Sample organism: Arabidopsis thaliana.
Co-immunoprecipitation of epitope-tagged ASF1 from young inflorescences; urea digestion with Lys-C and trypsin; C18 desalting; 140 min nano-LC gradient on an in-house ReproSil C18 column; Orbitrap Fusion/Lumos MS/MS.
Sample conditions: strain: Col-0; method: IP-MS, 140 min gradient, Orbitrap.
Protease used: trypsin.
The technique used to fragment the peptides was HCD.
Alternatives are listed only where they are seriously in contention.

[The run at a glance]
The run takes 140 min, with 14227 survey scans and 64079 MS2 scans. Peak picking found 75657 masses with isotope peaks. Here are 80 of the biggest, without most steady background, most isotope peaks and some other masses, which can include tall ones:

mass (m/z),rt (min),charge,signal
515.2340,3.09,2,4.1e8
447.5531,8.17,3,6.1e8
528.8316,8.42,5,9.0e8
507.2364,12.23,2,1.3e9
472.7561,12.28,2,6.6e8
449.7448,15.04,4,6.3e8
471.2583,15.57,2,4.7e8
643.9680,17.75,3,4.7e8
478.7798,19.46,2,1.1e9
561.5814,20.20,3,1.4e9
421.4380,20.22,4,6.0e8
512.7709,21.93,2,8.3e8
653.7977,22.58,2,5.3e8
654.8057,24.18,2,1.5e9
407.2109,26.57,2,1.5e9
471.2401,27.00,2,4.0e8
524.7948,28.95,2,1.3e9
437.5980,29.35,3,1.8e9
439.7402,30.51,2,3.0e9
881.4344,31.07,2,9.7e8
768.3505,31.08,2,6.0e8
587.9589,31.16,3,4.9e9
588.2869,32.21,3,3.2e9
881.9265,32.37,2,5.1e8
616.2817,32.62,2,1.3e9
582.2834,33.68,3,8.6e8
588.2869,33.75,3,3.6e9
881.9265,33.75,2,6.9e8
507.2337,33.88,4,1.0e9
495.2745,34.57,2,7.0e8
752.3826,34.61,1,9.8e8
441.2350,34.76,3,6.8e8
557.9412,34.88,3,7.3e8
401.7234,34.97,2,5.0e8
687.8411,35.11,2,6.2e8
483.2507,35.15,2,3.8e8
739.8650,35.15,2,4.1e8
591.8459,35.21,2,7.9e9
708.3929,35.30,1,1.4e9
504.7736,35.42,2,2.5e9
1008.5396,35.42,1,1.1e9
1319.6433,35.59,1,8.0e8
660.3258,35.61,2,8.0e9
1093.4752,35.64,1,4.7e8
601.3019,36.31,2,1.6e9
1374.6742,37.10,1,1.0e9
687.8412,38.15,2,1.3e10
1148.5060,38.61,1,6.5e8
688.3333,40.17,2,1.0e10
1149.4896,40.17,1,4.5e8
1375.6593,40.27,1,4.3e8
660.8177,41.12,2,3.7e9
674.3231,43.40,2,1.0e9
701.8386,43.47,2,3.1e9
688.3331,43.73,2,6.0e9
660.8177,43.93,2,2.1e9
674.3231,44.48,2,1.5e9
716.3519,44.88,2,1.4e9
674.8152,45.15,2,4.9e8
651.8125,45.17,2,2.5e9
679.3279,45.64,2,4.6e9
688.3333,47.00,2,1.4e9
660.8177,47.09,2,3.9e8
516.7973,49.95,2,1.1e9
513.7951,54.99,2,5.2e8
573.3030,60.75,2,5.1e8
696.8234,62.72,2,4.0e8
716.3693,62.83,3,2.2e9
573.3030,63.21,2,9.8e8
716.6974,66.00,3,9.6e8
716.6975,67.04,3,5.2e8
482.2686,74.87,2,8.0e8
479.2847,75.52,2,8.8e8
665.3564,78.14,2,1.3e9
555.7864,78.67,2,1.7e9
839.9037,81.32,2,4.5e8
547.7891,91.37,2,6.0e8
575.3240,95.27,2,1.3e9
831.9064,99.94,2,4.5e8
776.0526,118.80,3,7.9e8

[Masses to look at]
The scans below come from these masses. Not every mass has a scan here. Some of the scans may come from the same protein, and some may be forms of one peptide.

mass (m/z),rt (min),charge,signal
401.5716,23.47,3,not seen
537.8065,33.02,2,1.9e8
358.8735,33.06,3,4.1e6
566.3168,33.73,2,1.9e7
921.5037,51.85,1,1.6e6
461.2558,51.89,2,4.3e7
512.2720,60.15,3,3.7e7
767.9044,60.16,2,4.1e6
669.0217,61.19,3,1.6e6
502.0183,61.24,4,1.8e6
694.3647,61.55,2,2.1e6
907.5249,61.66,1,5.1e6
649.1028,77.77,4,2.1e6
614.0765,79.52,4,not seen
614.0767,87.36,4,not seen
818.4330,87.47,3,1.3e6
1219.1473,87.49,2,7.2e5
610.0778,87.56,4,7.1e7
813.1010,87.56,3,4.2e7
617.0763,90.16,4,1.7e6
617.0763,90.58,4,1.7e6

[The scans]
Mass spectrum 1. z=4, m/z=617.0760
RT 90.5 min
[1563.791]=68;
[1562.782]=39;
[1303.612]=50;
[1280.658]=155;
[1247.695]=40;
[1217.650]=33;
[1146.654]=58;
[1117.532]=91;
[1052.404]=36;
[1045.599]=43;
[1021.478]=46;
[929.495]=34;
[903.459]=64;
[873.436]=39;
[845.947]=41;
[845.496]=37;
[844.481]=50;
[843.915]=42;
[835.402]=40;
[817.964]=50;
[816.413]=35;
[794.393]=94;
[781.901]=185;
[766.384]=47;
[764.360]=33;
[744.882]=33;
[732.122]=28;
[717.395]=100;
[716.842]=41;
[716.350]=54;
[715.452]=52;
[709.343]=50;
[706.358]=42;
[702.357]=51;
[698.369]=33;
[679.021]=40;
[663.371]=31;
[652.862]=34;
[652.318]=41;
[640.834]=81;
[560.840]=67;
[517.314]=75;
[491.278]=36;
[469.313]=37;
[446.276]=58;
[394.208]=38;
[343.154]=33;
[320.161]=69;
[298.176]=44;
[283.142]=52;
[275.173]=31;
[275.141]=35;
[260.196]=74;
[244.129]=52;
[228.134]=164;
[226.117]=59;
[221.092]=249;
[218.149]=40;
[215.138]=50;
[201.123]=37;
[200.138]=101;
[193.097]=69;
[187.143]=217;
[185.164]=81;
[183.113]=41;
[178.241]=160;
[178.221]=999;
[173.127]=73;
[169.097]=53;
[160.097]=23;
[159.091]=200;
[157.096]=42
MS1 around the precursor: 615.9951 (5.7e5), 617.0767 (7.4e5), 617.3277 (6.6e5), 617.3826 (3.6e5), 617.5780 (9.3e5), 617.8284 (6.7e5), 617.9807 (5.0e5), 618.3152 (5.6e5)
Fragment assignments:
* 260.20 = y(2)
* 446.28 = y(3)
* 517.31 = y(4)
* 715.45 = y(6)
* 491.28 = y(8) 2+
* 1280.66 = y(11)
* 640.83 = y(11) 2+
* 1562.78 = y(14)
* 781.90 = y(14) 2+
* 845.95 = y(15) 2+
* 903.46 = y(16) 2+
* 221.09 = b(2)
* 320.16 = b(3)
* 193.10 = a(2)
* 283.14 = PAN internal
* 159.09 = immonium W
* 1563.79 = y(14) 13C
Best candidate: YGVINLDKPANPSS[Formyl]HEVVAWIK
Certainty: 0.45
Close rivals: YGVINLDKPANPS[Formyl]SHEVVAWIK 0.45
The site of the modification is ambiguous.
Protein: H/ACA ribonucleoprotein complex subunit 4 (CBF5, Q9LD90)

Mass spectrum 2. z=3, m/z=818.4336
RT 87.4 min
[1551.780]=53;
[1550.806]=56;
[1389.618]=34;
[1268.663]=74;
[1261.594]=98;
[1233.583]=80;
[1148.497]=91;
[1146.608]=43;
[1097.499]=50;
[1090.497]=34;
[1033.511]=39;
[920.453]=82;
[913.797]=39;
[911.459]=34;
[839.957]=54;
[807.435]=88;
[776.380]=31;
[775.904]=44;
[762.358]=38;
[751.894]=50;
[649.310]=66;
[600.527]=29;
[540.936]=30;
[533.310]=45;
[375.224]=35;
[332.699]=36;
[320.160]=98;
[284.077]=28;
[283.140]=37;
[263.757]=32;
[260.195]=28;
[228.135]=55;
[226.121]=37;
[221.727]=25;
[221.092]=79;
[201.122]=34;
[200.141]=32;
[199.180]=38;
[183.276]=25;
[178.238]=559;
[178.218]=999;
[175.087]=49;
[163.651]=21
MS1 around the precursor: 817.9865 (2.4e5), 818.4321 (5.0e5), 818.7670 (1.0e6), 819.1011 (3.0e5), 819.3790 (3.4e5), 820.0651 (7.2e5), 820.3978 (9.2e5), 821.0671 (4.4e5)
Fragment assignments:
* 260.20 = y(2)
* 533.31 = y(4)
* 1268.66 = y(11)
* 1550.81 = y(14)
* 775.90 = y(14) 2+
* 839.96 = y(15) 2+
* 221.09 = b(2)
* 320.16 = b(3)
* 911.46 = b(17) 2+
Best candidate: YGVINLDKPANPSSHEVVAW[Oxidation]IK
Certainty: 0.40
Protein: H/ACA ribonucleoprotein complex subunit 4 (CBF5, Q9LD90), if the peptide is right

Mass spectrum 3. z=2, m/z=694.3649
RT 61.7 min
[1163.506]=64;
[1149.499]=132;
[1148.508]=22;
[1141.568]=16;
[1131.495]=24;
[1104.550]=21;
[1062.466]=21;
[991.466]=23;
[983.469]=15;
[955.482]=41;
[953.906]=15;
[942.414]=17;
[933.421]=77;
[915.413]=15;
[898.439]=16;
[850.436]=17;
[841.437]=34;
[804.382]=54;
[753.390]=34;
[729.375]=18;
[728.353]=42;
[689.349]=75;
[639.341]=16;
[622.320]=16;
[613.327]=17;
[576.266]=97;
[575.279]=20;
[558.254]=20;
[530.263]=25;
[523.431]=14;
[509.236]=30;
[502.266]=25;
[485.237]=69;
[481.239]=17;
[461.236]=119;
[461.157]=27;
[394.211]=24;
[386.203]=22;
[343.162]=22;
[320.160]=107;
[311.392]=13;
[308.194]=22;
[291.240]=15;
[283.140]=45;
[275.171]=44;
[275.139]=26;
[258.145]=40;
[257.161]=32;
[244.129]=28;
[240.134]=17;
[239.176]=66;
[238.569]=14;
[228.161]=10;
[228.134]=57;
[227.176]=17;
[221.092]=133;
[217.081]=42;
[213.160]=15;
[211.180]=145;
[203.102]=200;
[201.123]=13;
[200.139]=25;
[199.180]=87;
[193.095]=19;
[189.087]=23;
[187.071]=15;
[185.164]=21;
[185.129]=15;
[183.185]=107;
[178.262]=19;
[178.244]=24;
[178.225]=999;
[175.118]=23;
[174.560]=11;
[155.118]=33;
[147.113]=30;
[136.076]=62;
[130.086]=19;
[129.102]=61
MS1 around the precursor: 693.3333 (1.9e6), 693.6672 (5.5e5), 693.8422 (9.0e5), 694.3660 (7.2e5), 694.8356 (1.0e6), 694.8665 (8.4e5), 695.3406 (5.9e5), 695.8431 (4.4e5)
Fragment assignments:
* 203.10 = y(2)
* 485.24 = y(5)
* 613.33 = y(6)
* 728.35 = y(7)
* 841.44 = y(8)
* 955.48 = y(9)
* 221.09 = b(2)
* 320.16 = b(3)
* 530.26 = b(5)-NH3
* 193.10 = a(2)
* 136.08 = immonium Y
Best candidate: YGVINLDKPANPS
Certainty: 0.99
Protein: H/ACA ribonucleoprotein complex subunit 4 (CBF5, Q9LD90)

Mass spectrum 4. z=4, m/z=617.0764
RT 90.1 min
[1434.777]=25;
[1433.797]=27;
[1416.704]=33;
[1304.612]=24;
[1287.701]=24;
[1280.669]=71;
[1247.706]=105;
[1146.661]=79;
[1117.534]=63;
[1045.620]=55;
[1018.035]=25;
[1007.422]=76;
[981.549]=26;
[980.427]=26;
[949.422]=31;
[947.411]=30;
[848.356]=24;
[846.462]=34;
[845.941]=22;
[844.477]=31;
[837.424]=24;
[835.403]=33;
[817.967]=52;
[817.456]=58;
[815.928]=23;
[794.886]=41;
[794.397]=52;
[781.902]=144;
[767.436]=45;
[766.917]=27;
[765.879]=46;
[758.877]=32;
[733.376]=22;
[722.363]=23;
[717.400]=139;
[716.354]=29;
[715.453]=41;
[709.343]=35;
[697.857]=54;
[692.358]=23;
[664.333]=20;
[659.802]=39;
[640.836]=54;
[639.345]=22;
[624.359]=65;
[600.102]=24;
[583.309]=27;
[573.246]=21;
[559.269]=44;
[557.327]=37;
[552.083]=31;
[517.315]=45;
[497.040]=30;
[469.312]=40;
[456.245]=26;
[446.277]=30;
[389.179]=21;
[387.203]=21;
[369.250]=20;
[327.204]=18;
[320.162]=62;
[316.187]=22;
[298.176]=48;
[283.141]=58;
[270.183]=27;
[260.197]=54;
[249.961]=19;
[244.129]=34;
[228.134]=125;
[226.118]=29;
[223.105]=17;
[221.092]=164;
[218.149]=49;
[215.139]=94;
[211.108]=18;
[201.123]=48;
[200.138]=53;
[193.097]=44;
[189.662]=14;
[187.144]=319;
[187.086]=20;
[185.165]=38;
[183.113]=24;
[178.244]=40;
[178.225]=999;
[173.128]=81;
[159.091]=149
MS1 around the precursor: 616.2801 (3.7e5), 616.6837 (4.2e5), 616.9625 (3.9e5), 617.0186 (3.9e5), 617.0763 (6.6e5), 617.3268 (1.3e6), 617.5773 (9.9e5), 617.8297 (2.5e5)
Fragment assignments:
* 260.20 = y(2)
* 446.28 = y(3)
* 517.32 = y(4)
* 715.45 = y(6)
* 981.55 = y(8)
* 1280.67 = y(11)
* 640.84 = y(11) 2+
* 697.86 = y(12) 2+
* 733.38 = y(13) 2+
* 781.90 = y(14) 2+
* 845.94 = y(15) 2+
* 221.09 = b(2)
* 320.16 = b(3)
* 583.31 = y(10)-H2O 2+
* 837.42 = y(15)-NH3 2+
* 193.10 = a(2)
* 270.18 = GVI internal
* 283.14 = PAN internal
* 327.20 = VIN internal
* 456.25 = INLD internal
* 159.09 = immonium W
Best candidate: YGVINLDKPANPSS[Formyl]HEVVAWIK
Certainty: 0.45
Close rivals: YGVINLDKPANPS[Formyl]SHEVVAWIK 0.40
The site of the modification is ambiguous.
Protein: H/ACA ribonucleoprotein complex subunit 4 (CBF5, Q9LD90)

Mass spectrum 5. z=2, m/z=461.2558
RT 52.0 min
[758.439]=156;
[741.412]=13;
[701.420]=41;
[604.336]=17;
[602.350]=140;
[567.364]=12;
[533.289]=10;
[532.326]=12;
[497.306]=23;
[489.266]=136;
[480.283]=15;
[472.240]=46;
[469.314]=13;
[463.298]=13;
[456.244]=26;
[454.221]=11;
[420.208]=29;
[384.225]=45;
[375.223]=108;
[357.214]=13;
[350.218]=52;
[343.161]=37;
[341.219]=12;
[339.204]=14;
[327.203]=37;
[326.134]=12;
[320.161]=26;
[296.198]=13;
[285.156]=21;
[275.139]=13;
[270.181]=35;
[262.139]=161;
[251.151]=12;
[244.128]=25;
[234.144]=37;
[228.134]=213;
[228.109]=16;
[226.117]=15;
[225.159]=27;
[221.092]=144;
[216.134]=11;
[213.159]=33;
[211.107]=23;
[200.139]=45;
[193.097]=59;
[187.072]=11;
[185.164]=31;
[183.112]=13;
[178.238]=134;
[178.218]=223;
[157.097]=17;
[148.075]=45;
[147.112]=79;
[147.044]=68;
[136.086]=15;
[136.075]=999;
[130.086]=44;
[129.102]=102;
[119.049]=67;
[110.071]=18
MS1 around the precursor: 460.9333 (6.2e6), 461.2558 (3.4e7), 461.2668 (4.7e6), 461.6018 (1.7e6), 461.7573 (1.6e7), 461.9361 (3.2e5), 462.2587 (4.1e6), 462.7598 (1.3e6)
Against scan 3, this peptide measures about 466.22 Da lighter. Shared peaks include scan 3's b(2) and b(3). Shifted by that mass: scan 3's y(6) to 147.11 (y(1) here), y(7) to 262.14 (y(2) here), y(8) to 375.22 (y(3) here), y(9) to 489.27 (y(4) here).
Fragment assignments:
* 147.11 = y(1)
* 262.14 = y(2)
* 375.22 = y(3)
* 489.27 = y(4)
* 602.35 = y(5)
* 701.42 = y(6)
* 758.44 = y(7)
* 221.09 = b(2)
* 320.16 = b(3)
* 129.10 = y(1)-H2O
* 130.09 = y(1)-NH3
* 244.13 = y(2)-H2O
* 357.21 = y(3)-H2O
* 472.24 = y(4)-NH3
* 741.41 = y(7)-NH3
* 193.10 = a(2)
* 157.10 = GV internal
* 185.16 = VI-CO internal
* 200.14 = IN-CO internal
* 213.16 = VI internal
* 228.13 = IN internal
* 270.18 = GVI internal
* 327.20 = VIN internal
* 341.22 = INL internal
* 343.16 = NLD internal
* 384.23 = GVIN internal
* 456.24 = INLD internal
* 136.08 = immonium Y
Best candidate: YGVINLDK
Certainty: 0.99
Protein: H/ACA ribonucleoprotein complex subunit 4 (CBF5, Q9LD90)

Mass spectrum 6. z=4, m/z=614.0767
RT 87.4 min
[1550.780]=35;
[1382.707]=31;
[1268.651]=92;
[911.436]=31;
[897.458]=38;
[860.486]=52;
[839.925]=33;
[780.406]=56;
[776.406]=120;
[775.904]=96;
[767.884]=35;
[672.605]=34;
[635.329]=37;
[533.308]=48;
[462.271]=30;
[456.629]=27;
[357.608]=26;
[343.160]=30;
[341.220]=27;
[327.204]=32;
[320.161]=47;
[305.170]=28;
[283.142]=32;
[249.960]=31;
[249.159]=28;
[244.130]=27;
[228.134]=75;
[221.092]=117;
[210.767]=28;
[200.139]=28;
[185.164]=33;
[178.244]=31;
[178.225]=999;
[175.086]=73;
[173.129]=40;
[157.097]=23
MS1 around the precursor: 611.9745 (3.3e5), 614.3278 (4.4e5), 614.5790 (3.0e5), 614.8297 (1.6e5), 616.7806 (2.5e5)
Fragment assignments:
* 462.27 = y(3)
* 533.31 = y(4)
* 860.49 = y(7)
* 1268.65 = y(11)
* 1382.71 = y(12)
* 1550.78 = y(14)
* 775.90 = y(14) 2+
* 897.46 = y(16) 2+
* 221.09 = b(2)
* 320.16 = b(3)
* 283.14 = PAN internal
* 327.20 = VIN internal
* 341.22 = INL internal
* 343.16 = NLD internal
* 776.41 = y(14) 2+ 13C
Best candidate: YGVINLDKPANPSSHEVVAW[Oxidation]IK
Certainty: 0.40
Protein: H/ACA ribonucleoprotein complex subunit 4 (CBF5, Q9LD90), if the peptide is right

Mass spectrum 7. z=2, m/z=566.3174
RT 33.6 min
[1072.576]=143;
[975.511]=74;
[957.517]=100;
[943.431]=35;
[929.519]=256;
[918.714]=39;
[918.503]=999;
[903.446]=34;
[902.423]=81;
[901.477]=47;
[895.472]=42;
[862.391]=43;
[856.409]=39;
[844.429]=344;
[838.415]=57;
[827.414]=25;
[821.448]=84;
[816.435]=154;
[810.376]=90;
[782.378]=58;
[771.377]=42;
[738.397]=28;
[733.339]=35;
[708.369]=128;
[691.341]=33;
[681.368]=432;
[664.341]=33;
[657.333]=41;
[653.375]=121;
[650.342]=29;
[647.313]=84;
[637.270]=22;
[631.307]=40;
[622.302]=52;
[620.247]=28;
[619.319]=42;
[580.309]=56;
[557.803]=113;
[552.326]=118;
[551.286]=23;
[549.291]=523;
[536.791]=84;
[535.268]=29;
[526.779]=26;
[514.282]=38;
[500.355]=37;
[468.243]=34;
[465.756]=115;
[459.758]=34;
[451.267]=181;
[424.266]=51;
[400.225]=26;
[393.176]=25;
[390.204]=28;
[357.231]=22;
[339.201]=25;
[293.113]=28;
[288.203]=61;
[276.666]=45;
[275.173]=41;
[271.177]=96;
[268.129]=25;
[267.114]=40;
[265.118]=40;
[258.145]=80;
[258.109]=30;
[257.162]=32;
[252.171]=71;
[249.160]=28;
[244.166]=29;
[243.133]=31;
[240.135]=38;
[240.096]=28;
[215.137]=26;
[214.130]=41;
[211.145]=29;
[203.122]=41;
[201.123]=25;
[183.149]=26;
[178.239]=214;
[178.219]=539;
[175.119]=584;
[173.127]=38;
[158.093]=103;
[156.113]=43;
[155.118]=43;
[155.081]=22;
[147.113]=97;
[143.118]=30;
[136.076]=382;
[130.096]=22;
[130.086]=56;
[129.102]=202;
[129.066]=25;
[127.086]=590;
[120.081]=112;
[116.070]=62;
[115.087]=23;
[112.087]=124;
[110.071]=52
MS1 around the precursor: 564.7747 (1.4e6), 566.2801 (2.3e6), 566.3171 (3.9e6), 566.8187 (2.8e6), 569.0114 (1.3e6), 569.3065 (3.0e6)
Fragment assignments:
* 175.12 = y(1)
* 288.20 = y(2)
* 451.27 = y(3)
* 580.31 = y(4)
* 708.37 = y(5)
* 821.45 = y(6)
* 918.50 = y(7)
* 459.76 = y(7) 2+
* 214.13 = b(1)
* 424.27 = b(3)
* 552.33 = b(4)
* 276.67 = b(4) 2+
* 681.37 = b(5)
* 844.43 = b(6)
* 957.52 = b(7)
* 158.09 = y(1)-NH3
* 271.18 = y(2)-NH3
* 691.34 = y(5)-NH3
* 901.48 = y(7)-NH3
* 664.34 = b(5)-NH3
* 653.38 = a(5)
* 816.44 = a(6)
* 929.52 = a(7)
* 557.80 = precursor-NH3 2+
* 183.15 = PL-CO internal
* 211.15 = PL internal
* 240.10 = QE-H2O internal
* 258.11 = QE internal
* 265.12 = EY-CO internal
* 293.11 = EY internal
* 339.20 = PLQ internal
* 468.24 = PLQE internal
* 631.31 = PLQEY internal
* 112.09 = immonium R-NH3
* 136.08 = immonium Y
Best candidate: [Carbamidomethyl]-RPLQEYIR
Certainty: 0.85
Protein: H/ACA ribonucleoprotein complex subunit 4 (CBF5, Q9LD90)

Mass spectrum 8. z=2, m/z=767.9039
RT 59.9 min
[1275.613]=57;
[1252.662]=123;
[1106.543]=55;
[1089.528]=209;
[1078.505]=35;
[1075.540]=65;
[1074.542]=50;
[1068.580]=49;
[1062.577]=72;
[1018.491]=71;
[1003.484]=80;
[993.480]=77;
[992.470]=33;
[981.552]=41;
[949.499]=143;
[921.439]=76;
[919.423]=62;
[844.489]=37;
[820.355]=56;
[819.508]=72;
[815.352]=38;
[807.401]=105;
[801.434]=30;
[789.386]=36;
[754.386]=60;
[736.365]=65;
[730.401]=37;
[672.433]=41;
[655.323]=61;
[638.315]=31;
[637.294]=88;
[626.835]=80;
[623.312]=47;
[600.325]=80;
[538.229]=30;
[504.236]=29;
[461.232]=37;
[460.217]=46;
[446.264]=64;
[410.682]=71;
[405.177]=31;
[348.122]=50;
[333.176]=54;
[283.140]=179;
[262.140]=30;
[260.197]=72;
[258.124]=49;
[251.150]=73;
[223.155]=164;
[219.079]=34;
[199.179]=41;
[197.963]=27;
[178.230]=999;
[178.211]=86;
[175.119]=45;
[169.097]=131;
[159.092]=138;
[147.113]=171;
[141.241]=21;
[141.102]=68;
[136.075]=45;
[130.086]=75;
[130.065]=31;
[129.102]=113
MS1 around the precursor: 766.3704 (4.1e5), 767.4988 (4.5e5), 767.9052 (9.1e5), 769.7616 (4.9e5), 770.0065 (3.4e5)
Fragment assignments:
* 147.11 = y(1)
* 260.20 = y(2)
* 844.49 = y(7)
* 981.55 = y(8)
* 1068.58 = y(9)
* 1252.66 = y(11)
* 626.84 = y(11) 2+
* 169.10 = b(2)
* 283.14 = b(3)
* 820.36 = b(8)
* 410.68 = b(8) 2+
* 919.42 = b(9)
* 460.22 = b(9) 2+
* 1018.49 = b(10)
* 1089.53 = b(11)
* 1275.61 = b(12)
* 638.32 = b(12) 2+
* 129.10 = y(1)-H2O
* 130.09 = y(1)-NH3
* 141.10 = a(2)
* 538.23 = PSSHE internal
* 637.29 = PSSHEV internal
* 159.09 = immonium W
Best candidate: PANPSSHEVVAWIK
Certainty: 0.99
Protein: H/ACA ribonucleoprotein complex subunit 4 (CBF5, Q9LD90)

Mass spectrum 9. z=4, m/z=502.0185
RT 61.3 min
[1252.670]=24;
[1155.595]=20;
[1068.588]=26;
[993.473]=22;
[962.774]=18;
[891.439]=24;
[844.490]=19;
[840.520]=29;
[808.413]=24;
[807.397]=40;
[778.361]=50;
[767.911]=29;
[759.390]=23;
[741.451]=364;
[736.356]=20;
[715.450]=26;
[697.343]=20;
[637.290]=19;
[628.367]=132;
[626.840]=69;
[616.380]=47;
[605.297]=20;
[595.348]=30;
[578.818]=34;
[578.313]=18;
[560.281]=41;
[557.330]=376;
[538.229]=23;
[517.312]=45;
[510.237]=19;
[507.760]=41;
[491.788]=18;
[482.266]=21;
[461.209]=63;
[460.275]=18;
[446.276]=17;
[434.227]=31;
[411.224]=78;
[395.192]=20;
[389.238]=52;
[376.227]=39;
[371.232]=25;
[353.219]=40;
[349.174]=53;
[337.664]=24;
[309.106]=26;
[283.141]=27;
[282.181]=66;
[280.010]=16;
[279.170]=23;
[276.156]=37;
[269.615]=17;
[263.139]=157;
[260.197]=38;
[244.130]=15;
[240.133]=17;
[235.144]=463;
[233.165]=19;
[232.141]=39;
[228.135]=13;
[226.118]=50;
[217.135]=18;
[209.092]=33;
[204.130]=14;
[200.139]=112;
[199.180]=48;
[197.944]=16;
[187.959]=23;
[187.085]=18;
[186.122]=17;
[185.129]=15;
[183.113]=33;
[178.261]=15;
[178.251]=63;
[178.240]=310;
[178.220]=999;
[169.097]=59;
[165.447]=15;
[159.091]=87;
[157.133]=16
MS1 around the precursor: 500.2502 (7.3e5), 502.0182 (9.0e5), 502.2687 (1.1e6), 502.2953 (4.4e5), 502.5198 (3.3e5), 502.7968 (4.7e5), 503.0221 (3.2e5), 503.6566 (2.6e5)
Compared with scan 8, this peptide measures about 470.25 Da heavier. Shared peaks include that scan's y(2), y(7), y(9), y(11) and y(11) 2+.
Fragment assignments:
* 260.20 = y(2)
* 446.28 = y(3)
* 517.31 = y(4)
* 616.38 = y(5)
* 715.45 = y(6)
* 844.49 = y(7)
* 1068.59 = y(9)
* 1155.60 = y(10)
* 578.31 = y(10) 2+
* 1252.67 = y(11)
* 626.84 = y(11) 2+
* 767.91 = y(14) 2+
* 228.14 = b(2)
* 482.27 = y(8)-H2O 2+
* 759.39 = y(14)-NH3 2+
* 736.36 = b(7)-NH3
* 637.29 = b(12)-NH3 2+
* 200.14 = a(2)
* 159.09 = immonium W
Best candidate: NLDKPANPSSHEVVAWIK
Certainty: 0.90
Protein: H/ACA ribonucleoprotein complex subunit 4 (CBF5, Q9LD90)

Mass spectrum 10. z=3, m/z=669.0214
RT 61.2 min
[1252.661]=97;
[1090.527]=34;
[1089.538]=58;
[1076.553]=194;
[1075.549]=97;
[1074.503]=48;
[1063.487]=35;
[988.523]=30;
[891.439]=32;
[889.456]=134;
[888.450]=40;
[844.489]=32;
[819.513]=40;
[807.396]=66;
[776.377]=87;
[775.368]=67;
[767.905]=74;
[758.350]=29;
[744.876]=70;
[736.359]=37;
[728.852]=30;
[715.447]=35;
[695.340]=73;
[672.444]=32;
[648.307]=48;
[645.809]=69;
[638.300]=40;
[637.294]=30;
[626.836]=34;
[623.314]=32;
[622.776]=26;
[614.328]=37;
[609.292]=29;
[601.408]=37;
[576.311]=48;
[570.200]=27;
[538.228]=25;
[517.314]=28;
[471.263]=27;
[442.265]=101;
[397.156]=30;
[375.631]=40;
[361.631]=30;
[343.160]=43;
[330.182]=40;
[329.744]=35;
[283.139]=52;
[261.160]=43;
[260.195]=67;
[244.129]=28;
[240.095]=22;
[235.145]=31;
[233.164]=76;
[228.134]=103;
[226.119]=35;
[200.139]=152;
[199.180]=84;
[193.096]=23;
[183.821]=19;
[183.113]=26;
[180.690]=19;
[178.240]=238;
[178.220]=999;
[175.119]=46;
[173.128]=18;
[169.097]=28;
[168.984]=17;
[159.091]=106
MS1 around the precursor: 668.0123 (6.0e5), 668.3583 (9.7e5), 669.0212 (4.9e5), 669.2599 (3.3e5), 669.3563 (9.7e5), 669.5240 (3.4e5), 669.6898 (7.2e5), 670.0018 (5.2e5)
The same neutral mass as scan 9, at another charge and at about the same time. Shared peaks include scan 9's b(2), y(2), y(4), y(6), y(7), y(11), y(11) 2+ and y(14) 2+.
Fragment assignments:
* 260.20 = y(2)
* 517.31 = y(4)
* 715.45 = y(6)
* 844.49 = y(7)
* 1252.66 = y(11)
* 626.84 = y(11) 2+
* 767.91 = y(14) 2+
* 889.46 = y(16) 2+
* 228.13 = b(2)
* 343.16 = b(3)
* 471.26 = b(4)
* 645.81 = b(12) 2+
* 695.34 = b(13) 2+
* 744.88 = b(14) 2+
* 736.36 = b(7)-NH3
* 637.29 = b(12)-NH3 2+
* 200.14 = a(2)
* 283.14 = PAN internal
* 159.09 = immonium W
Best candidate: NLDKPANPSSHEVVAWIK
Certainty: 0.99
Protein: H/ACA ribonucleoprotein complex subunit 4 (CBF5, Q9LD90)

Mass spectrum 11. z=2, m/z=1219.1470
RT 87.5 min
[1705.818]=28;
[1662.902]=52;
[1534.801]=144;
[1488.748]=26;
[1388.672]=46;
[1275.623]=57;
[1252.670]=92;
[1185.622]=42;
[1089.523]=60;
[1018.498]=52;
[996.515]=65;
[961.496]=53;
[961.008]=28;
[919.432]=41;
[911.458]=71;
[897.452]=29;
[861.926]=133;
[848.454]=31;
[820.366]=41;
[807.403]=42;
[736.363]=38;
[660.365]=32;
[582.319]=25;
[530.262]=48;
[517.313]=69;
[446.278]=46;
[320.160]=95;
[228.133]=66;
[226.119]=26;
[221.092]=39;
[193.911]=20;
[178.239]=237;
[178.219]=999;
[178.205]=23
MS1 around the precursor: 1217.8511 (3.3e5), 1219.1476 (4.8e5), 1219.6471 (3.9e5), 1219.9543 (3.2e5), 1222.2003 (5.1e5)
Against scan 9, this peptide measures about 432.23 Da heavier. The peaks in common include that scan's y(3), y(4) and y(11). Moved by the same mass: scan 9's b(2) to 660.37 (b(6) here).
Fragment assignments:
* 446.28 = y(3)
* 517.31 = y(4)
* 1252.67 = y(11)
* 1534.80 = y(14)
* 1662.90 = y(15)
* 221.09 = b(2)
* 320.16 = b(3)
* 660.37 = b(6)
* 1185.62 = b(11)
* 861.93 = b(16) 2+
* 911.46 = b(17) 2+
* 961.01 = b(18) 2+
* 996.52 = b(19) 2+
* 530.26 = b(5)-NH3
* 1705.82 = b(16)-NH3
Best candidate: YGVINLDKPANPSSHEVVAWIK
Certainty: 0.90
Protein: H/ACA ribonucleoprotein complex subunit 4 (CBF5, Q9LD90)

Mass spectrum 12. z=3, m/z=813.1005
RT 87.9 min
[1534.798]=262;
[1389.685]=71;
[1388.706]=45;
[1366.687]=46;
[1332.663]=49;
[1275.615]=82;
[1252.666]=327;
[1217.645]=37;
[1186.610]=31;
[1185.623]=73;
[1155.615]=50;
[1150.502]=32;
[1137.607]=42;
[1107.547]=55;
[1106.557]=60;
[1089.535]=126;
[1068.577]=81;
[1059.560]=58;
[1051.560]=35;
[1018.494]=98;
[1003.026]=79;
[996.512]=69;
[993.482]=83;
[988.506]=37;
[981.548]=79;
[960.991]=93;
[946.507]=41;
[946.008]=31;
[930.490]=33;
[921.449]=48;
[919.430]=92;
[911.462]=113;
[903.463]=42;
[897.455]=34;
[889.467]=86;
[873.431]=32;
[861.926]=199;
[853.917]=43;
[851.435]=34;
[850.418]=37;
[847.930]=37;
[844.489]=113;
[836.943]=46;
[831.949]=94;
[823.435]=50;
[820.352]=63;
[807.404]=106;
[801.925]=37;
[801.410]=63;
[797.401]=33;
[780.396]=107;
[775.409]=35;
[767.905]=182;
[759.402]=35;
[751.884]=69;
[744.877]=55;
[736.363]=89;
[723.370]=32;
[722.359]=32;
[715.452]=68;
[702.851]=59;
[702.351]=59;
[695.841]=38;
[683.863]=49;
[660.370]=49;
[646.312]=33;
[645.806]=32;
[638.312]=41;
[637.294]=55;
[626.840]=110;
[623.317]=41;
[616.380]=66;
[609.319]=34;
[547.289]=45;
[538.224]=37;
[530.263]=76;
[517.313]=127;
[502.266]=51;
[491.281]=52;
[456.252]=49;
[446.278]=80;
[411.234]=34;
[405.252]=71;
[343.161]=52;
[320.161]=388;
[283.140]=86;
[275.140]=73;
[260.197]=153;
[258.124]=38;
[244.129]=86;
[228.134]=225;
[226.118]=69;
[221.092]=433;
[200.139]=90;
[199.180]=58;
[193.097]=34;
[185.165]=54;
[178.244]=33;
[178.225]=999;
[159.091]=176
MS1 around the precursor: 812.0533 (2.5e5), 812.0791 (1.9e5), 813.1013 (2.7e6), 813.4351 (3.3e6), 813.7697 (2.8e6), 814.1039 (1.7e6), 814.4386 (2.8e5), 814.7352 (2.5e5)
Same neutral mass as scan 11, in a different charge state and at about the same time. The peaks in common include scan 11's b(16) 2+, b(17) 2+, b(18) 2+, b(19) 2+, y(3), y(4), y(11) and y(14).
Fragment assignments:
* 260.20 = y(2)
* 446.28 = y(3)
* 517.31 = y(4)
* 616.38 = y(5)
* 715.45 = y(6)
* 844.49 = y(7)
* 981.55 = y(8)
* 491.28 = y(8) 2+
* 1068.58 = y(9)
* 1155.62 = y(10)
* 1252.67 = y(11)
* 626.84 = y(11) 2+
* 683.86 = y(12) 2+
* 1534.80 = y(14)
* 767.91 = y(14) 2+
* 831.95 = y(15) 2+
* 889.47 = y(16) 2+
* 946.01 = y(17) 2+
* 1003.03 = y(18) 2+
* 1059.56 = y(19) 2+
* 1137.61 = y(21) 2+
* 221.09 = b(2)
* 320.16 = b(3)
* 547.29 = b(5)
* 660.37 = b(6)
* 775.41 = b(7)
* 1185.62 = b(11)
* 797.40 = b(15) 2+
* 861.93 = b(16) 2+
* 911.46 = b(17) 2+
* 960.99 = b(18) 2+
* 996.51 = b(19) 2+
* 1089.54 = b(20) 2+
* 1051.56 = y(9)-NH3
* 759.40 = y(14)-NH3 2+
* 823.44 = y(15)-NH3 2+
* 530.26 = b(5)-NH3
* 193.10 = a(2)
* 200.14 = IN-CO internal
* 228.13 = IN internal
* 244.13 = DK internal
* 258.12 = AW internal
* 283.14 = PAN internal
* 343.16 = NLD internal
* 411.23 = KPAN internal
* 538.22 = PSSHE internal
* 637.29 = PSSHEV internal
* 159.09 = immonium W
* 946.51 = y(17) 2+ 13C
Best candidate: YGVINLDKPANPSSHEVVAWIK
Certainty: 0.99
Protein: H/ACA ribonucleoprotein complex subunit 4 (CBF5, Q9LD90)

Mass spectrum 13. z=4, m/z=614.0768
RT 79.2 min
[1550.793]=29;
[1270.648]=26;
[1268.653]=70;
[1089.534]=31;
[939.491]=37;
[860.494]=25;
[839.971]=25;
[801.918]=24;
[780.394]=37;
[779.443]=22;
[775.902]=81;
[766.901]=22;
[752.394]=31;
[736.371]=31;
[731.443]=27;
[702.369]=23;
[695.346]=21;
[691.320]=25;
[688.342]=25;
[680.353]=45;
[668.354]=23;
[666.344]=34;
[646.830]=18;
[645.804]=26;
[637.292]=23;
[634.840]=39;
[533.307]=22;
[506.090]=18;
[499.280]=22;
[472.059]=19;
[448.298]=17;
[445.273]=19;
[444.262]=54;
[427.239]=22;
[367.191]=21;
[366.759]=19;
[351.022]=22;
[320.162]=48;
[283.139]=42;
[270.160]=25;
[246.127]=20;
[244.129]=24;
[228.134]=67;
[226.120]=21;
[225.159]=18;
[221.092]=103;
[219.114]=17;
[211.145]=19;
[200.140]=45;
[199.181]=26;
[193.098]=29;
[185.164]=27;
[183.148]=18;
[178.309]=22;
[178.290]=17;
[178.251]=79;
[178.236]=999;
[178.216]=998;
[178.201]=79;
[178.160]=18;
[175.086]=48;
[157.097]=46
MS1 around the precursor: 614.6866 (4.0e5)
Fragment assignments:
* 533.31 = y(4)
* 731.44 = y(6)
* 860.49 = y(7)
* 499.28 = y(8) 2+
* 1268.65 = y(11)
* 634.84 = y(11) 2+
* 1550.79 = y(14)
* 775.90 = y(14) 2+
* 221.09 = b(2)
* 320.16 = b(3)
* 444.26 = y(3)-H2O
* 766.90 = y(14)-H2O 2+
* 193.10 = a(2)
Best candidate: YGVINLDKPANPSSHEVVAW[Oxidation]IK
Certainty: 0.40
Protein: H/ACA ribonucleoprotein complex subunit 4 (CBF5, Q9LD90), if the peptide is right

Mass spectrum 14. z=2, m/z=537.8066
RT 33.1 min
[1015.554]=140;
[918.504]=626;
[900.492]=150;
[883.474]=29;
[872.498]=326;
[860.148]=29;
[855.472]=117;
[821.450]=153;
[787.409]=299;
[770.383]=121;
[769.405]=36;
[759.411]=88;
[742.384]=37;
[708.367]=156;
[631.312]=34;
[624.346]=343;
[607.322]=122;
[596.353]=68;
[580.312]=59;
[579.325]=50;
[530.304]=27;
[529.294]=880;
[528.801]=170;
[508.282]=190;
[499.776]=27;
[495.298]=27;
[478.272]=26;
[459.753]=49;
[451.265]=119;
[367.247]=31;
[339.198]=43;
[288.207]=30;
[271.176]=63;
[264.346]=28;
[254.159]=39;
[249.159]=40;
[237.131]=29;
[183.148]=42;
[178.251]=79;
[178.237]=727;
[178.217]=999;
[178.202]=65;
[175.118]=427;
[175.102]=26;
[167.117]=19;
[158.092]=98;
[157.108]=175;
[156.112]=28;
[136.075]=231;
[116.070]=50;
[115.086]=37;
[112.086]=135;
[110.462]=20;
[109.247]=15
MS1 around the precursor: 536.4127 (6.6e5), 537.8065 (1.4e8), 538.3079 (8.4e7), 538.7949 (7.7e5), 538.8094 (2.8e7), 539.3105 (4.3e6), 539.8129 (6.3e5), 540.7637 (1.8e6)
Compared with scan 7, the neutral mass is about 57.02 Da lighter. The peaks in common include that scan's y(1), y(2), y(3), y(4), y(5), y(6), y(7) and y(7) 2+. Moved by the same mass: scan 7's b(3) to 367.25, b(4) to 495.30, b(5) to 624.35, b(6) to 787.41, b(7) to 900.49.
Fragment assignments:
* 175.12 = y(1)
* 288.21 = y(2)
* 451.27 = y(3)
* 580.31 = y(4)
* 708.37 = y(5)
* 821.45 = y(6)
* 918.50 = y(7)
* 459.75 = y(7) 2+
* 254.16 = b(2)
* 367.25 = b(3)
* 495.30 = b(4)
* 624.35 = b(5)
* 787.41 = b(6)
* 900.49 = b(7)
* 157.11 = y(1)-H2O
* 158.09 = y(1)-NH3
* 271.18 = y(2)-NH3
* 237.13 = b(2)-NH3
* 478.27 = b(4)-NH3
* 607.32 = b(5)-NH3
* 769.41 = b(6)-H2O
* 770.38 = b(6)-NH3
* 883.47 = b(7)-NH3
* 596.35 = a(5)
* 759.41 = a(6)
* 872.50 = a(7)
* 528.80 = precursor-H2O 2+
* 529.29 = precursor-NH3 2+
* 631.31 = PLQEY internal
* 112.09 = immonium R-NH3
* 136.08 = immonium Y
Best candidate: RPLQEYIR
Certainty: 0.99
Protein: H/ACA ribonucleoprotein complex subunit 4 (CBF5, Q9LD90)

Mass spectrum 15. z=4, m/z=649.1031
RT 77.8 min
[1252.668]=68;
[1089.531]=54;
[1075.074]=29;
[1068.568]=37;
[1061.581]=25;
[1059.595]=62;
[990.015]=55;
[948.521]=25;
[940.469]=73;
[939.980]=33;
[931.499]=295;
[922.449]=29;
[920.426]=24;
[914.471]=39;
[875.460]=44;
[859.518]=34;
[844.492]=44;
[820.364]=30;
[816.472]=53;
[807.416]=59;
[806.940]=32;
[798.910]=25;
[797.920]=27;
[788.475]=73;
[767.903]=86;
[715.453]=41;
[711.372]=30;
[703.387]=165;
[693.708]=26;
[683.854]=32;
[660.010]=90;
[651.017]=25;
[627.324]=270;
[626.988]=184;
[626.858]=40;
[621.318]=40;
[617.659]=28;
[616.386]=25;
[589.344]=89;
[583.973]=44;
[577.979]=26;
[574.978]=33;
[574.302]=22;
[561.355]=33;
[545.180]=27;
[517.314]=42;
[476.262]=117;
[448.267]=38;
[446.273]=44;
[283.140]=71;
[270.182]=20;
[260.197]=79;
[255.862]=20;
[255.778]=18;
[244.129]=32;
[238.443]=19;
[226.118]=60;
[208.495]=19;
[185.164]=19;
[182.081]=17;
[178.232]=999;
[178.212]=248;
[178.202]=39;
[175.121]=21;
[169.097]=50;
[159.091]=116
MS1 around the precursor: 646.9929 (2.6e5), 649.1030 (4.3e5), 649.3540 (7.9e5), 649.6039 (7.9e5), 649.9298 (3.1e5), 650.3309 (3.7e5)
Compared with scan 12, this peptide measures about 156.10 Da heavier. The peaks in common include scan 12's y(3), y(4), y(5), y(6), y(7), y(11), y(12) 2+ and y(14) 2+. Shifted by that mass, divided by the ion's charge: scan 12's b(3) to 476.26 (b(4) here), b(5) to 703.39 (b(6) here), b(6) to 816.47 (b(7) here), b(7) to 931.50 (b(8) here), b(15) 2+ to 875.46 (b(16) 2+ here).
Fragment assignments:
* 260.20 = y(2)
* 446.27 = y(3)
* 517.31 = y(4)
* 616.39 = y(5)
* 715.45 = y(6)
* 844.49 = y(7)
* 1252.67 = y(11)
* 683.85 = y(12) 2+
* 767.90 = y(14) 2+
* 476.26 = b(4)
* 589.34 = b(5)
* 703.39 = b(6)
* 816.47 = b(7)
* 931.50 = b(8)
* 1059.60 = b(9)
* 875.46 = b(16) 2+
* 583.97 = b(16) 3+
* 939.98 = b(17) 2+
* 626.99 = b(17) 3+
* 660.01 = b(18) 3+
* 914.47 = b(8)-NH3
* 711.37 = b(13)-NH3 2+
* 797.92 = b(15)-H2O 2+
* 448.27 = a(4)
* 788.48 = a(7)
* 169.10 = PA internal
* 244.13 = DK internal
* 270.18 = GVI internal
* 283.14 = PAN internal
* 159.09 = immonium W
* 627.32 = b(17) 3+ 13C
Best candidate: RYGVINLDKPANPSSHEVVAWIK
Certainty: 0.99
Protein: H/ACA ribonucleoprotein complex subunit 4 (CBF5, Q9LD90)

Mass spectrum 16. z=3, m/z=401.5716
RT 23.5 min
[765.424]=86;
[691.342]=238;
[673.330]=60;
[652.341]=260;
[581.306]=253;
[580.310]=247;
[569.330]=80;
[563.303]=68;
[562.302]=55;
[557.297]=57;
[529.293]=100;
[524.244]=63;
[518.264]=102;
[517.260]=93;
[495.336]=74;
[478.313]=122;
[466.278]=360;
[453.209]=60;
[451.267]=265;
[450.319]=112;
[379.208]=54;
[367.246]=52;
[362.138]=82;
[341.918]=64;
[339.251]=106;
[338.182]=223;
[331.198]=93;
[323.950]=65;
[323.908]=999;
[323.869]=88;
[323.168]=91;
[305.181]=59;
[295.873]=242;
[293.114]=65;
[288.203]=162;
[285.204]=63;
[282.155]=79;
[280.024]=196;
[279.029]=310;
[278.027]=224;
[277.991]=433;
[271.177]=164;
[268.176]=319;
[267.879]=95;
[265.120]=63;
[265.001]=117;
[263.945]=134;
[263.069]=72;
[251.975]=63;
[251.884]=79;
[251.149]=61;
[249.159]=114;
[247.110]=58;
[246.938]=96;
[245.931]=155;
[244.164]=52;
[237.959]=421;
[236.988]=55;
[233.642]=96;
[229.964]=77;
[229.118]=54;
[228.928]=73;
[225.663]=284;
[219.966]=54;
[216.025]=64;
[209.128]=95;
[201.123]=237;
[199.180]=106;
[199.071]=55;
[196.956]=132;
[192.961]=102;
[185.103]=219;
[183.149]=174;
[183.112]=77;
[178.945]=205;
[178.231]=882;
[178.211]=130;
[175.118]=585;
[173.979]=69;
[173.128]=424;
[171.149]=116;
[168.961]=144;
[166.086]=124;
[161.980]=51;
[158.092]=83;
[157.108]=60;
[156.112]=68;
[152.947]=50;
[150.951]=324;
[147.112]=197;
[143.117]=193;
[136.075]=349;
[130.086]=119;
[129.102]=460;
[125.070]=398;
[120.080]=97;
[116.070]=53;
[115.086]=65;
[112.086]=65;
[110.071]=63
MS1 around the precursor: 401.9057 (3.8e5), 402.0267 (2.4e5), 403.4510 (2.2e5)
Compared with scan 7, the neutral mass is about 71.07 Da heavier. Recurring here: that scan's y(1), y(2), y(3) and y(4). Shifted by that mass: scan 7's b(1) to 285.20 (b(2) here), b(3) to 495.34 (b(4) here).
Fragment assignments:
* 175.12 = y(1)
* 288.20 = y(2)
* 451.27 = y(3)
* 580.31 = y(4)
* 285.20 = b(2)
* 495.34 = b(4)
* 157.11 = y(1)-H2O
* 158.09 = y(1)-NH3
* 271.18 = y(2)-NH3
* 562.30 = y(4)-H2O
* 691.34 = y(5)-NH3
* 529.29 = y(8)-NH3 2+
* 268.18 = b(2)-NH3
* 478.31 = b(4)-NH3
* 112.09 = immonium R-NH3
* 136.08 = immonium Y
Best candidate: KRPLQEYIR
Certainty: 0.99
Protein: H/ACA ribonucleoprotein complex subunit 4 (CBF5, Q9LD90)

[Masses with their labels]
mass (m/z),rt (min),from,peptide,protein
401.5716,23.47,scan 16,KRPLQEYIR,CBF5
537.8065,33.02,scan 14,RPLQEYIR,CBF5
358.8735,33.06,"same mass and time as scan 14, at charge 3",RPLQEYIR,CBF5
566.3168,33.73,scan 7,[Carbamidomethyl]-RPLQEYIR,CBF5
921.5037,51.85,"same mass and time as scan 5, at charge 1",YGVINLDK,CBF5
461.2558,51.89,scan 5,YGVINLDK,CBF5
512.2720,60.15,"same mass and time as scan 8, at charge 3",PANPSSHEVVAWIK,CBF5
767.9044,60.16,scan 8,PANPSSHEVVAWIK,CBF5
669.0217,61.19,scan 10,NLDKPANPSSHEVVAWIK,CBF5
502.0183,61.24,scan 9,NLDKPANPSSHEVVAWIK,CBF5
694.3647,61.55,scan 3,YGVINLDKPANPS,CBF5
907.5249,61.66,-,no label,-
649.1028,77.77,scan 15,RYGVINLDKPANPSSHEVVAWIK,CBF5
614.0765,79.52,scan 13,YGVINLDKPANPSSHEVVAW[Oxidation]IK (only a guess),"CBF5, if the peptide is right"
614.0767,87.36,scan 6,YGVINLDKPANPSSHEVVAW[Oxidation]IK (only a guess),"CBF5, if the peptide is right"
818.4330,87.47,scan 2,YGVINLDKPANPSSHEVVAW[Oxidation]IK (only a guess),"CBF5, if the peptide is right"
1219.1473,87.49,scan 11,YGVINLDKPANPSSHEVVAWIK,CBF5
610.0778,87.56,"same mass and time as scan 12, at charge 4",YGVINLDKPANPSSHEVVAWIK,CBF5
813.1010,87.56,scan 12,YGVINLDKPANPSSHEVVAWIK,CBF5
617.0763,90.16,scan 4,YGVINLDKPANPSS[Formyl]HEVVAWIK (site uncertain),CBF5
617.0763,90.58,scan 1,YGVINLDKPANPSS[Formyl]HEVVAWIK (site uncertain),CBF5

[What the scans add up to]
- Scans 1, 3, 4, 5, 7, 8, 9, 10, 11, 12, 14, 15 and 16: 8 peptides of H/ACA ribonucleoprotein complex subunit 4 (CBF5, Q9LD90). These scans cover residues 71-101 of its 565 residues. Scans 2, 6 and 13 may belong here too.